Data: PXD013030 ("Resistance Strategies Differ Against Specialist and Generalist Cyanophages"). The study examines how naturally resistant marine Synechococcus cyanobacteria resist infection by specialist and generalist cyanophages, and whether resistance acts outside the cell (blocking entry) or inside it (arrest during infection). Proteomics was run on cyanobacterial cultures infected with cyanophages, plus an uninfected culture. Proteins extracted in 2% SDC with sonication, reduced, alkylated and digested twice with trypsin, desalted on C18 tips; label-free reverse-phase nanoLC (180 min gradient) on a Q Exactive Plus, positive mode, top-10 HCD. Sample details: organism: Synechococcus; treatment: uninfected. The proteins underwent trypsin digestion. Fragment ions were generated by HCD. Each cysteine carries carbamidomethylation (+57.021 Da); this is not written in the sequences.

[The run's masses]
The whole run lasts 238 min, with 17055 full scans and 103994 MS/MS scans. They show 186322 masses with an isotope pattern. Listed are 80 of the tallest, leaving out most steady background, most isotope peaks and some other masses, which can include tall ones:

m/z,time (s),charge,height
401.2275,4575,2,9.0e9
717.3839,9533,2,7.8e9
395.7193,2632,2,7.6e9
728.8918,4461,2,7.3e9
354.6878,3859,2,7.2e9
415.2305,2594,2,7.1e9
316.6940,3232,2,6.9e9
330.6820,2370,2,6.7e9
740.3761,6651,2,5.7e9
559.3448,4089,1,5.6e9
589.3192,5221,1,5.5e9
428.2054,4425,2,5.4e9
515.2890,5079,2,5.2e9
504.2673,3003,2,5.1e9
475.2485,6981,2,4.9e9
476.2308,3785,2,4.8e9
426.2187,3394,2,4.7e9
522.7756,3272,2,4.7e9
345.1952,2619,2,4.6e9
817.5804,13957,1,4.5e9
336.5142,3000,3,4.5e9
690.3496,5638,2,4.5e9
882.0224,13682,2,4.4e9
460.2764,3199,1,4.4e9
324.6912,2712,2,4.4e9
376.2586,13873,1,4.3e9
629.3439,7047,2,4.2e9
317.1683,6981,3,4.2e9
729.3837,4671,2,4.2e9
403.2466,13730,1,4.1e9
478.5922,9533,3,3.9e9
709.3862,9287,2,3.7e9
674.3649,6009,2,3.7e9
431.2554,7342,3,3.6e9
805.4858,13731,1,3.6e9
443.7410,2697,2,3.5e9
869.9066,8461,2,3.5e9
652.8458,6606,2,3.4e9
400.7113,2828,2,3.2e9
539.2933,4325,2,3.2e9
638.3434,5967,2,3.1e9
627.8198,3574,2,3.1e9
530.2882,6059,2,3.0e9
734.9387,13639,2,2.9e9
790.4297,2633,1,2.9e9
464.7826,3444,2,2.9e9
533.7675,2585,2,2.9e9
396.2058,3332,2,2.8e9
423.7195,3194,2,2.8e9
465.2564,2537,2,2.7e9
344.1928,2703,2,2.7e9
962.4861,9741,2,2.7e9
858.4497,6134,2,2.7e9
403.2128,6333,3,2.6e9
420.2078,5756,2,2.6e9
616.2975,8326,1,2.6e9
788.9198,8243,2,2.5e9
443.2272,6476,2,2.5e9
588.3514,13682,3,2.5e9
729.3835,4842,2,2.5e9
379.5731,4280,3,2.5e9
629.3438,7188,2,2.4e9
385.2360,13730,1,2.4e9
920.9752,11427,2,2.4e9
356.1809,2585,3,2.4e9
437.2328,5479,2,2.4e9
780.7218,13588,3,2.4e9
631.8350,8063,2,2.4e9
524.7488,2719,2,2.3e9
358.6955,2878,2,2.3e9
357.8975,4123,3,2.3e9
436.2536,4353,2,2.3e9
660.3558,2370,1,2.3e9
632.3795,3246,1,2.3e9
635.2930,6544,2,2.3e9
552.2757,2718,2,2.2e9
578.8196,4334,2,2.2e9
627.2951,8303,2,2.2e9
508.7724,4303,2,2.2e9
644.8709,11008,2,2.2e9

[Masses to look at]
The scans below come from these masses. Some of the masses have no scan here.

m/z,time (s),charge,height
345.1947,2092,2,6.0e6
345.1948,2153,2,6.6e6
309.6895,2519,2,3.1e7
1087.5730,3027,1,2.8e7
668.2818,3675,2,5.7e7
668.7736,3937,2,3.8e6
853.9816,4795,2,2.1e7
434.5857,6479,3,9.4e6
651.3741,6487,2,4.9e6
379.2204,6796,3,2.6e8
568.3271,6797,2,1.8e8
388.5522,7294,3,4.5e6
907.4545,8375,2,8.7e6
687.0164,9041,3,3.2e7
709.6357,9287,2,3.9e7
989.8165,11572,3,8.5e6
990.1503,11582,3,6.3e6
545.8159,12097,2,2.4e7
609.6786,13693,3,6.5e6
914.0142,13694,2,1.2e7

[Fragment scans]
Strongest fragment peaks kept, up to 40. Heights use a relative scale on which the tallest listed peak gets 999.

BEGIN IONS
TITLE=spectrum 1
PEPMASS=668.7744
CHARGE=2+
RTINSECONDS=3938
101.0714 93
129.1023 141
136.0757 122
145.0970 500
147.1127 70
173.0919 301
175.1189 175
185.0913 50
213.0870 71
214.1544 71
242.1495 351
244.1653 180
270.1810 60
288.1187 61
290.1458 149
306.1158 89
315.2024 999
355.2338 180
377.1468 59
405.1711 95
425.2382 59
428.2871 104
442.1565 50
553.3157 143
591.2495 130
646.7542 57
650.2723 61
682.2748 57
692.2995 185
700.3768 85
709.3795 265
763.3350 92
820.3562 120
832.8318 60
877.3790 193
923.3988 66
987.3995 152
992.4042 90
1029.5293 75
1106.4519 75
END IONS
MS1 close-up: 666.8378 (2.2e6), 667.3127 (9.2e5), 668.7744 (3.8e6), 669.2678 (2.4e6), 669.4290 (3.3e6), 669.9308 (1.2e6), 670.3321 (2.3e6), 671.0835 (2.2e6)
Likeliest peptide: ETNDGGATWN(deam)DR
Reliability: confident, 99%
Other candidates: nothing close
Assignments: 175.1189 y1, 213.0870 b2-H2O, 290.1458 y2, 405.1711 y3, 442.1565 b4-H2O, 591.2495 y4, 692.2995 y5, 763.3350 y6, 820.3562 y7, 877.3790 y8, 992.4042 y9, 1106.4519 y10

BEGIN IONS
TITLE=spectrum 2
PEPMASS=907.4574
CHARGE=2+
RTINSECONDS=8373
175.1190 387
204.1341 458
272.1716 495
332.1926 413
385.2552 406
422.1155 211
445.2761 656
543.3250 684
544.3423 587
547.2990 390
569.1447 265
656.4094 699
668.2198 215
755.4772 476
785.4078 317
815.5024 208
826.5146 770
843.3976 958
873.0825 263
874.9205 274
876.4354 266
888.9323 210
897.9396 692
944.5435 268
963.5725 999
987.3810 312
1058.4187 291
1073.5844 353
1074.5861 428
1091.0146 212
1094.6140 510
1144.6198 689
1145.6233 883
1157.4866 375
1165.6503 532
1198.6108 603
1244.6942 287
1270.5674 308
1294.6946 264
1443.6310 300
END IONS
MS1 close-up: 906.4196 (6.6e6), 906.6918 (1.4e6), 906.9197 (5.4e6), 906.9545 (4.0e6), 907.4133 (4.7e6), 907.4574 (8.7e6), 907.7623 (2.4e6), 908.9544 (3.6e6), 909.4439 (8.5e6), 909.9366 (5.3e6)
Likeliest peptide: GGESSTEAMHAVLGTPLR selected as M+1
Reliability: probable, 90%
Other candidates: nothing close
Assignments: 175.1190 y1, 385.2552 y3, 543.3250 y5, 656.4094 y6, 755.4772 y7, 785.4078 y15^2, 826.5146 y8, 897.9396 precursor-H2O^2, 963.5725 y9, 987.3810 b10, 1058.4187 b11, 1094.6140 y10, 1157.4866 b12, 1165.6503 y11, 1270.5674 b13, 1294.6946 y12

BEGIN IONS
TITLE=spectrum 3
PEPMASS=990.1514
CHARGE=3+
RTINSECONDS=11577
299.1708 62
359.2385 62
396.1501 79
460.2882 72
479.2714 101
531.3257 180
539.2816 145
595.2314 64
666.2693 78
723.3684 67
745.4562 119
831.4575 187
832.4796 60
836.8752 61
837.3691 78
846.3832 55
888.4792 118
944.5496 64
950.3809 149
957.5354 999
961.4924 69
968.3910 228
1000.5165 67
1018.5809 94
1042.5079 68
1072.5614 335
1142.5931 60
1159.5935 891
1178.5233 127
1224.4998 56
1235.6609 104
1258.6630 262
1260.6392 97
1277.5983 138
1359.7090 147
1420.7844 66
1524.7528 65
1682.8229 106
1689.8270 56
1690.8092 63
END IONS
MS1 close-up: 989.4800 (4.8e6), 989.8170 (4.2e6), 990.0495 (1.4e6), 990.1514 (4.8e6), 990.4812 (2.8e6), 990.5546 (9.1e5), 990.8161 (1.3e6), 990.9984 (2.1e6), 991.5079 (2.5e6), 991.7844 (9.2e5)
Likeliest peptide: MMGFQASGSAPLVNDTTVSDPDTIATAIR selected as M+2
Reliability: probable, 90%
Other candidates: MMGFQASGSAPLVN(deam)DTTVSDPDTIATAIR selected as M+1 - unlikely, 5%
A deamidated peptide is hard to tell from a heavier isotope of the unmodified one.
Assignments (first sequence): 359.2385 y3, 460.2882 y4, 479.2714 y9^2, 531.3257 y5, 539.2816 int PLVND, 595.2314 b5, 666.2693 b6, 745.4562 y7, 950.3809 b10-H2O, 957.5354 y9, 968.3910 b10, 1072.5614 y10, 1159.5935 y11, 1178.5233 b12, 1258.6630 y12, 1277.5983 b13, 1359.7090 y13, 1689.8270 y16

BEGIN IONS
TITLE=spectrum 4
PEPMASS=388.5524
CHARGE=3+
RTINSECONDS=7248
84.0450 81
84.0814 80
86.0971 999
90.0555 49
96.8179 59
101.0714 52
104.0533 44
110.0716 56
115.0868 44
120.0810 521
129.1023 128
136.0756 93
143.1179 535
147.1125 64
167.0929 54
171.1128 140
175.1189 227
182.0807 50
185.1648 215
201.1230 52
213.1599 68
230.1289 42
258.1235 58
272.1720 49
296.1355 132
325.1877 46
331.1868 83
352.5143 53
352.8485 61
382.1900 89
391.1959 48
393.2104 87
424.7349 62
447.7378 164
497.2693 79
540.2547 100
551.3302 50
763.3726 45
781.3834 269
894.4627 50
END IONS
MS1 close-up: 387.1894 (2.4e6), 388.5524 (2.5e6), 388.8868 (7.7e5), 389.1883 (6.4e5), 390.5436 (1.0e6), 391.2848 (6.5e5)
Likeliest peptide: GLVLS(fo)DTFKR
Reliability: probable, 85%
Other candidates: nothing close
Assignments: 84.0814 imm(K-NH3), 86.0971 imm(L/I), 120.0810 imm(F), 143.1179 a2, 171.1128 b2, 175.1189 y1, 185.1648 int LV-CO, 213.1599 int LV, 382.1900 y6-H2O^2, 391.1959 y6^2, 447.7378 y7^2, 497.2693 y8^2, 551.3302 y4, 763.3726 y6-H2O, 781.3834 y6, 894.4627 y7

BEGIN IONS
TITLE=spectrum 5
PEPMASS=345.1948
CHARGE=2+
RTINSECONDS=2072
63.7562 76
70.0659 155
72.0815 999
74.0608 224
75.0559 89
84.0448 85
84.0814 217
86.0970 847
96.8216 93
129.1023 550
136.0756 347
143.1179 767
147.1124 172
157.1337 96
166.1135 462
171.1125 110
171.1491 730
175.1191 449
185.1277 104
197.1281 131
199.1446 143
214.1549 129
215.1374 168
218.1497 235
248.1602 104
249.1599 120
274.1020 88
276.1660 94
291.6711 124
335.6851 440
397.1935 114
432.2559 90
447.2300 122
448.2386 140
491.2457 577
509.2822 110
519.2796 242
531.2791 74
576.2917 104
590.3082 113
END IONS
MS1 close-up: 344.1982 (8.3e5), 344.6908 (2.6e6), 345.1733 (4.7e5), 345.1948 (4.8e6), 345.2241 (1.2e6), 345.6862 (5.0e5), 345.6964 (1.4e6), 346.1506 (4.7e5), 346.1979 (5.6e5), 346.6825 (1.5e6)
Likeliest peptide: VVSADAK
Reliability: probable, 90%
Other candidates: nothing close
Assignments: 72.0815 imm(V), 84.0814 imm(K-NH3), 129.1023 y1-H2O, 147.1124 y1, 171.1491 a2, 199.1446 b2, 218.1497 y2, 274.1020 int SAD, 491.2457 y5, 590.3082 y6

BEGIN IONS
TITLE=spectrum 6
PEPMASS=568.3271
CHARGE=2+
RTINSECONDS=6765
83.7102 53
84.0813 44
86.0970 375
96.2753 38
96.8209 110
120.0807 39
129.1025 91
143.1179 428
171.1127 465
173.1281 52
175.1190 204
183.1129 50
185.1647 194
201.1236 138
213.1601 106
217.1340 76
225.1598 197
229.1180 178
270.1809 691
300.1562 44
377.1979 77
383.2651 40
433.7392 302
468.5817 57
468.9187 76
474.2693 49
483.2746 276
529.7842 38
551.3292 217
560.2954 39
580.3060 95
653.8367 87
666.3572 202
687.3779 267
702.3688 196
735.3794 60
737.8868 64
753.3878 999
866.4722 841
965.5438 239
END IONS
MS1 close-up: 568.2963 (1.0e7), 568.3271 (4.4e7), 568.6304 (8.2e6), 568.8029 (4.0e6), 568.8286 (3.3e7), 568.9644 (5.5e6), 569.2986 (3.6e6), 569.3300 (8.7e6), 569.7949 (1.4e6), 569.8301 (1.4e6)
Compared with scan 4, the neutral mass is about 28.00 Da lighter. Recurring here: that scan's b2, y1 and y4. Shifted by that mass, divided by the ion's charge: that scan's y6 to 753.3878, y6^2 to 377.1979, y7 to 866.4722, y7^2 to 433.7392, y8^2 to 483.2746.
Likeliest peptide: GLVLSDTFKR
Reliability: confident, 99%
Other candidates: nothing close
Assignments: 84.0813 imm(K-NH3), 86.0970 imm(L/I), 120.0807 imm(F), 143.1179 a2, 171.1127 b2, 173.1281 int LS-CO, 175.1190 y1, 183.1129 int LS-H2O, 185.1647 int LV-CO, 201.1236 int LS, 213.1601 int LV, 270.1809 b3, 377.1979 y6^2, 383.2651 b4, 433.7392 y7^2, 474.2693 y8-H2O^2, 483.2746 y8^2, 551.3292 y4, 666.3572 y5, 735.3794 y6-H2O, 753.3878 y6, 866.4722 y7, 965.5438 y8

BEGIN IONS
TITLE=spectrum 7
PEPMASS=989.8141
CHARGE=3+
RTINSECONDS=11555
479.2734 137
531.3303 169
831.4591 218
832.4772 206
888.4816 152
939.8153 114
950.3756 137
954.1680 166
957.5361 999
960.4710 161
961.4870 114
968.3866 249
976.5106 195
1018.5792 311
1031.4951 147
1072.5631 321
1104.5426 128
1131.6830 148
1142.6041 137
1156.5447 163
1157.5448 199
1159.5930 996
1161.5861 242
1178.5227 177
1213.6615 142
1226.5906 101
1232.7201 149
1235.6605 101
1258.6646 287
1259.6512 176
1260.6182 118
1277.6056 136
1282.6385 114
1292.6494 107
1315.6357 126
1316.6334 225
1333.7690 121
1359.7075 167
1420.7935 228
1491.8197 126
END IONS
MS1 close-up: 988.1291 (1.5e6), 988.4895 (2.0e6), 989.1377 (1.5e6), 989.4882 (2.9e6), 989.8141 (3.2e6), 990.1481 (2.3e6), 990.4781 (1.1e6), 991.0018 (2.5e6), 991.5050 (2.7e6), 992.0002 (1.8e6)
Likeliest peptide: MMGFQASGSAPLVNDTTVSDPDTIATAIR selected as M+1
Reliability: probable, 90%
Other candidates: nothing close
Assignments: 479.2734 y9^2, 531.3303 y5, 950.3756 b10-H2O, 957.5361 y9, 968.3866 b10, 1072.5631 y10, 1159.5930 y11, 1178.5227 b12, 1258.6646 y12, 1277.6056 b13, 1315.6357 y26-NH3^2, 1359.7075 y13

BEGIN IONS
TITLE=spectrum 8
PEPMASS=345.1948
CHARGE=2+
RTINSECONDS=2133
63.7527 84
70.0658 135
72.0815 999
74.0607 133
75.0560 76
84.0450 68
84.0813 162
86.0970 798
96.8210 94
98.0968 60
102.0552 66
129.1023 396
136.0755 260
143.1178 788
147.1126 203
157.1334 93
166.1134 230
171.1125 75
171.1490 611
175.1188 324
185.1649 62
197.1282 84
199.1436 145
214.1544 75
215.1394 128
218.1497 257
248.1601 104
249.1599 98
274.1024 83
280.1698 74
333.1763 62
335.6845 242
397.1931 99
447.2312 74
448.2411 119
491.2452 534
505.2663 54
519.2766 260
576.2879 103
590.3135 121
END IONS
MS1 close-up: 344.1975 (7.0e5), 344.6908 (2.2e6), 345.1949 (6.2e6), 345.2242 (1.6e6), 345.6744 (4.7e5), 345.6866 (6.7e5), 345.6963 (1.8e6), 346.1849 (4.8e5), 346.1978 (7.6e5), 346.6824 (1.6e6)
The same precursor as scan 5. Recurring here: scan 5's b2, y1, y2, y5 and y6.
Likeliest peptide: VVSADAK
Reliability: confident, 98%
Other candidates: nothing close
Assignments: 72.0815 imm(V), 84.0813 imm(K-NH3), 129.1023 y1-H2O, 147.1126 y1, 171.1490 a2, 199.1436 b2, 218.1497 y2, 274.1024 int SAD, 333.1763 y3, 491.2452 y5, 590.3135 y6

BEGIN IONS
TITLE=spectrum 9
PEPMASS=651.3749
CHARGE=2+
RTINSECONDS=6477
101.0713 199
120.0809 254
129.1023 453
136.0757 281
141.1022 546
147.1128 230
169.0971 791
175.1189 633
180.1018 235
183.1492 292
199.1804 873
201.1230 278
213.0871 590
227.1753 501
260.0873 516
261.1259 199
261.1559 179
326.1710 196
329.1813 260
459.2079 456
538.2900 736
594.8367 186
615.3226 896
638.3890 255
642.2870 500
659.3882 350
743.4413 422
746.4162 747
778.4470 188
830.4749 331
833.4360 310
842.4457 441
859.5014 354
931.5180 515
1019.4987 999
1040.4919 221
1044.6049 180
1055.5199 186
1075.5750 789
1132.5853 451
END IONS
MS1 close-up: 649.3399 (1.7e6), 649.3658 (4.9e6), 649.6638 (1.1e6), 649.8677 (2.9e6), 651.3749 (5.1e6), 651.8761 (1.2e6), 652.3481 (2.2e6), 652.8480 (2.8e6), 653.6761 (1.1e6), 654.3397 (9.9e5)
Likeliest peptide: LLSELSGGELKR
Reliability: confident, 99%
Other candidates: nothing close
Assignments: 175.1189 y1, 199.1804 a2, 227.1753 b2, 538.2900 y10^2, 594.8367 y11^2, 659.3882 y6, 746.4162 y7, 859.5014 y8, 1075.5750 y10
Probable co-eluting peptide: KAEPVLGM(ox)PDLD (2+), giving 329.1813 b3, 459.2079 y4, 638.3890 b6, 842.4457 b8

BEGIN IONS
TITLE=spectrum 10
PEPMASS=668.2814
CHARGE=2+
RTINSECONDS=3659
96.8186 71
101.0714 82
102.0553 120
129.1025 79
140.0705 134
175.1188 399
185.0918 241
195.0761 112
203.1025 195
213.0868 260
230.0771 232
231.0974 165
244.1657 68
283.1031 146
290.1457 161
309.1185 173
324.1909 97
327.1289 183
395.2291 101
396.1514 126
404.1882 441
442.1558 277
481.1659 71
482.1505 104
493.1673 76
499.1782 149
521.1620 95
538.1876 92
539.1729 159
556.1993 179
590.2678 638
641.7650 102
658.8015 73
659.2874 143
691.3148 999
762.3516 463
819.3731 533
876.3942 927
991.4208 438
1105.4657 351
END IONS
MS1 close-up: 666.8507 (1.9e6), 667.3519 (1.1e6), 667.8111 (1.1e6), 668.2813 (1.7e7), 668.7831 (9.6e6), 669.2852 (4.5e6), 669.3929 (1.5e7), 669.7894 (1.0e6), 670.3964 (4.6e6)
Relative to scan 1, the neutral mass is about 0.99 Da lighter. The peaks in common include that scan's y1 and y2. Shifted by that mass: that scan's y3 to 404.1882, y4 to 590.2678, y5 to 691.3148, y6 to 762.3516, y7 to 819.3731.
Likeliest peptide: ETNDGGATWNDR
Reliability: confident, 99%
Other candidates: nothing close
Assignments: 102.0553 a1, 175.1188 y1, 203.1025 a2, 213.0868 b2-H2O, 230.0771 int ND, 231.0974 b2, 290.1457 y2, 327.1289 b3-H2O, 404.1882 y3, 442.1558 b4-H2O, 499.1782 b5-H2O, 556.1993 b6-H2O, 590.2678 y4, 691.3148 y5, 762.3516 y6, 819.3731 y7, 876.3942 y8, 991.4208 y9, 1105.4657 y10

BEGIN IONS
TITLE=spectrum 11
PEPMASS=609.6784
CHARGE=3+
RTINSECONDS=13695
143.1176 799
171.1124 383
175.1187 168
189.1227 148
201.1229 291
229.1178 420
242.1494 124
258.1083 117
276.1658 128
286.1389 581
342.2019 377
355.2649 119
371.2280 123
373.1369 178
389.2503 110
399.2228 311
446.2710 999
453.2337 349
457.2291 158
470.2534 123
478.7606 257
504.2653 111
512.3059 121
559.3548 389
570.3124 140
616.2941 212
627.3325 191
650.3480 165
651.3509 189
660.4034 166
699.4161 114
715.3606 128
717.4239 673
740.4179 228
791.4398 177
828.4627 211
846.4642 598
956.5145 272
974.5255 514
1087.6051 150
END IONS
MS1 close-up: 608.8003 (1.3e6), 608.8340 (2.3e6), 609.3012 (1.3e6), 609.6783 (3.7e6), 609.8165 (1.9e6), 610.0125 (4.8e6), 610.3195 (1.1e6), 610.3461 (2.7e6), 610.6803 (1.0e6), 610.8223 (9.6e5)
Likeliest peptide: GLDLLDLIQEGTLGLTR
Reliability: confident, 99%
Other candidates: nothing close
Assignments: 143.1176 a2, 171.1124 b2, 175.1187 y1, 201.1229 int LD-CO, 229.1178 int LD, 242.1494 int IQ, 258.1083 int QE, 276.1658 y2, 286.1389 b3, 342.2019 int LDL, 371.2280 a4, 389.2503 y3, 399.2228 b4, 446.2710 y4, 457.2291 int DLLD, 478.7606 y9-H2O^2, 512.3059 b5, 559.3548 y5, 627.3325 b6, 660.4034 y6, 699.4161 y7-H2O, 717.4239 y7, 740.4179 b7, 828.4627 y8-H2O, 846.4642 y8, 956.5145 y9-H2O, 974.5255 y9, 1087.6051 y10

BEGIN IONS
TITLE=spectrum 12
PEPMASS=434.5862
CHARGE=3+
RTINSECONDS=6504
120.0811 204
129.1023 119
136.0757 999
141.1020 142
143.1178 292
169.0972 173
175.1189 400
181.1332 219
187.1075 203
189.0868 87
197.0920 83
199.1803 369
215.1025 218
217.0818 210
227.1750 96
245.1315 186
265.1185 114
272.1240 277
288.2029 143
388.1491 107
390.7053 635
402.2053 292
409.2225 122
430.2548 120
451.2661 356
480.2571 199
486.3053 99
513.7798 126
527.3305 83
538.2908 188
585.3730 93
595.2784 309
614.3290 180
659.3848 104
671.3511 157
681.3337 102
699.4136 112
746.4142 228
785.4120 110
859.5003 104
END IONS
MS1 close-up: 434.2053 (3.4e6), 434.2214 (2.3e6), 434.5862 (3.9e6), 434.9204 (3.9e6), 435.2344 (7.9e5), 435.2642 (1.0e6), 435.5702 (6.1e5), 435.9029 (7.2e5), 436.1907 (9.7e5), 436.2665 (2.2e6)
Same neutral mass as scan 9, at another charge and at about the same time. Shared peaks include scan 9's b2, y1, y6, y7, y8 and y10^2.
Likeliest peptide: LLSELSGGELKR
Reliability: probable, 90%
Other candidates: nothing close
Assignments: 175.1189 y1, 199.1803 a2, 227.1750 b2, 430.2548 y8^2, 527.3305 y4-H2O, 538.2908 y10^2, 659.3848 y6, 746.4142 y7, 859.5003 y8

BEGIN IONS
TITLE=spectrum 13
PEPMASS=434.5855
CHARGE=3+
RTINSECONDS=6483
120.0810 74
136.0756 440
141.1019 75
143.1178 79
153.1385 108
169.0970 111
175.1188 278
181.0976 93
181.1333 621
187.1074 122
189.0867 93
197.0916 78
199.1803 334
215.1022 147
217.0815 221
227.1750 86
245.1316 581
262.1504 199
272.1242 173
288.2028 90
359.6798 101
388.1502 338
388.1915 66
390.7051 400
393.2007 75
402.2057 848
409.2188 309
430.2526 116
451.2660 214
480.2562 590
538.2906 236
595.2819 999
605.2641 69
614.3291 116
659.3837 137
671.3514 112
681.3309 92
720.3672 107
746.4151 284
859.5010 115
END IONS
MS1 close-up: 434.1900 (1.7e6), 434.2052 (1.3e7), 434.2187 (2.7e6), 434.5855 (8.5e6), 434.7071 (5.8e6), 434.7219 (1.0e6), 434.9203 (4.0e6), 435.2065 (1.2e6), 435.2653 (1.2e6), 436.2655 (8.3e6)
Same neutral mass as scan 9, in a different charge state and at about the same time. Shared peaks include that scan's b2, y1, y6, y7, y8 and y10^2.
Likeliest peptide: LLSELSGGELKR
Reliability: probable, 90%
Other candidates: nothing close
Assignments: 175.1188 y1, 199.1803 a2, 227.1750 b2, 430.2526 y8^2, 538.2906 y10^2, 659.3837 y6, 746.4151 y7, 859.5010 y8

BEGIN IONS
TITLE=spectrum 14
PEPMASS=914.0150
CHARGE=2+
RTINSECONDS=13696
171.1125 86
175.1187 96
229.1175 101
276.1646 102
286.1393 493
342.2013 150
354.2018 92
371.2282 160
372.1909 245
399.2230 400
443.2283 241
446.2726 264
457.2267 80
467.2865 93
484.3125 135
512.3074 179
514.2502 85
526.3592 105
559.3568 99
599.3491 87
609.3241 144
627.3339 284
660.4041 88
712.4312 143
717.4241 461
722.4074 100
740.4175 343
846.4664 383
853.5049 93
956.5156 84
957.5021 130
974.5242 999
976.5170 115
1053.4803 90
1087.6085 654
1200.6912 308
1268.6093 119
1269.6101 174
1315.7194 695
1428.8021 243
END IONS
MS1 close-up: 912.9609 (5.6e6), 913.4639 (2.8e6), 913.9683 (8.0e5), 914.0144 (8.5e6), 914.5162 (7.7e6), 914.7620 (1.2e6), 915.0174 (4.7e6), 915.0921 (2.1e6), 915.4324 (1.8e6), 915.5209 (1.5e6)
Same neutral mass as scan 11, at another charge and at about the same time. Recurring here: that scan's y2, y4, y5, y6, y7, y8, y9 and y10.
Likeliest peptide: GLDLLDLIQEGTLGLTR
Reliability: confident, 99%
Other candidates: nothing close
Assignments: 171.1125 b2, 175.1187 y1, 229.1175 int LD, 276.1646 y2, 286.1393 b3, 342.2013 int LDL, 371.2282 a4, 399.2230 b4, 446.2726 y4, 457.2267 int DLLD, 484.3125 a5, 512.3074 b5, 559.3568 y5, 609.3241 b6-H2O, 627.3339 b6, 660.4041 y6, 717.4241 y7, 722.4074 b7-H2O, 740.4175 b7, 846.4664 y8, 853.5049 b8, 956.5156 y9-H2O, 957.5021 y9-NH3, 974.5242 y9, 1087.6085 y10, 1200.6912 y11, 1315.7194 y12, 1428.8021 y13

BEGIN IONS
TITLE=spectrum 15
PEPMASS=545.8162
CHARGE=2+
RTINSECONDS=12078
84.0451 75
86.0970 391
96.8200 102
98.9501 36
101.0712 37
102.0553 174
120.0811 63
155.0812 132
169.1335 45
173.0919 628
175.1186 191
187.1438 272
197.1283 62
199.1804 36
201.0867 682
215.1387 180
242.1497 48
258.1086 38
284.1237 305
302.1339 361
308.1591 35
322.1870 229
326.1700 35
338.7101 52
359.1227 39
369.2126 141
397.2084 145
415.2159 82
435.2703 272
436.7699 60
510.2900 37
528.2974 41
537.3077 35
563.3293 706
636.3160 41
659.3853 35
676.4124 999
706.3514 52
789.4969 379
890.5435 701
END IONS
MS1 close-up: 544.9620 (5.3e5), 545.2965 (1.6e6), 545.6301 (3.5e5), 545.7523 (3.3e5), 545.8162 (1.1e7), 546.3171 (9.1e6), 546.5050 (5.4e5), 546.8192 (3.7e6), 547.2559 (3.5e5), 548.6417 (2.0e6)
Likeliest peptide: AETLLQLFR
Reliability: confident, 99%
Other candidates: nothing close
Assignments: 84.0451 imm(E-H2O), 86.0970 imm(L/I), 101.0712 imm(Q), 102.0553 imm(E), 120.0811 imm(F), 173.0919 a2, 175.1186 y1, 187.1438 int TL-CO, 197.1283 int TL-H2O, 201.0867 b2, 215.1387 int TL, 242.1497 int LQ, 284.1237 b3-H2O, 302.1339 b3, 322.1870 y2, 338.7101 y5^2, 397.2084 b4-H2O, 415.2159 b4, 435.2703 y3, 436.7699 y7-H2O^2, 528.2974 b5, 563.3293 y4, 659.3853 y5-NH3, 676.4124 y5, 789.4969 y6, 890.5435 y7

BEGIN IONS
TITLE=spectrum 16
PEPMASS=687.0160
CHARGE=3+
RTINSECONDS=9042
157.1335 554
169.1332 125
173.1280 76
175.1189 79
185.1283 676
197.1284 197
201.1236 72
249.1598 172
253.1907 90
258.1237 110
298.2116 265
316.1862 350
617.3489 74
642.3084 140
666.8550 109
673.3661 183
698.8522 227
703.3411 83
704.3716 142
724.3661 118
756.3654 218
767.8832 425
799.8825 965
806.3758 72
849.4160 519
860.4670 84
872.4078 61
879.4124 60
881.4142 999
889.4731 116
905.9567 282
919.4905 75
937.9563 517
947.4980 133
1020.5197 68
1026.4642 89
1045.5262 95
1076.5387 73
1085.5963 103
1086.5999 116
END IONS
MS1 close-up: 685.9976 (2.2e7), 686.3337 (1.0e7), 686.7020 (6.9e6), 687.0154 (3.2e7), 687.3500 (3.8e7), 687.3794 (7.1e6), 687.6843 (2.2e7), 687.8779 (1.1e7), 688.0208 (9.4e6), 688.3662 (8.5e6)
Likeliest peptide: PSAVGYQPTLGTDVGALQER
Reliability: possible, 55%
Other candidates: nothing close
Assignments: 175.1189 y1, 673.3661 y6, 703.3411 b7, 1045.5262 y10

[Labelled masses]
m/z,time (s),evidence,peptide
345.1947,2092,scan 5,VVSADAK
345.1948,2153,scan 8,VVSADAK
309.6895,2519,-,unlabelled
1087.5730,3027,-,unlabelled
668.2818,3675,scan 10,ETNDGGATWNDR
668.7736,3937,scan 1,ETNDGGATWN(deam)DR
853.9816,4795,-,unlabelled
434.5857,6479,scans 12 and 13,LLSELSGGELKR
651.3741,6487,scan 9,LLSELSGGELKR
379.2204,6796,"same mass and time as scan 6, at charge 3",GLVLSDTFKR
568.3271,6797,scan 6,GLVLSDTFKR
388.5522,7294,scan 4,GLVLS(fo)DTFKR
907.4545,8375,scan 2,GGESSTEAMHAVLGTPLR selected as M+1
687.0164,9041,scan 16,PSAVGYQPTLGTDVGALQER (uncertain)
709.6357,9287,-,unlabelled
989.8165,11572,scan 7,MMGFQASGSAPLVNDTTVSDPDTIATAIR selected as M+1
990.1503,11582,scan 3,MMGFQASGSAPLVNDTTVSDPDTIATAIR selected as M+2
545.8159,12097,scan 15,AETLLQLFR
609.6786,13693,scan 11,GLDLLDLIQEGTLGLTR
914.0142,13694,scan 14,GLDLLDLIQEGTLGLTR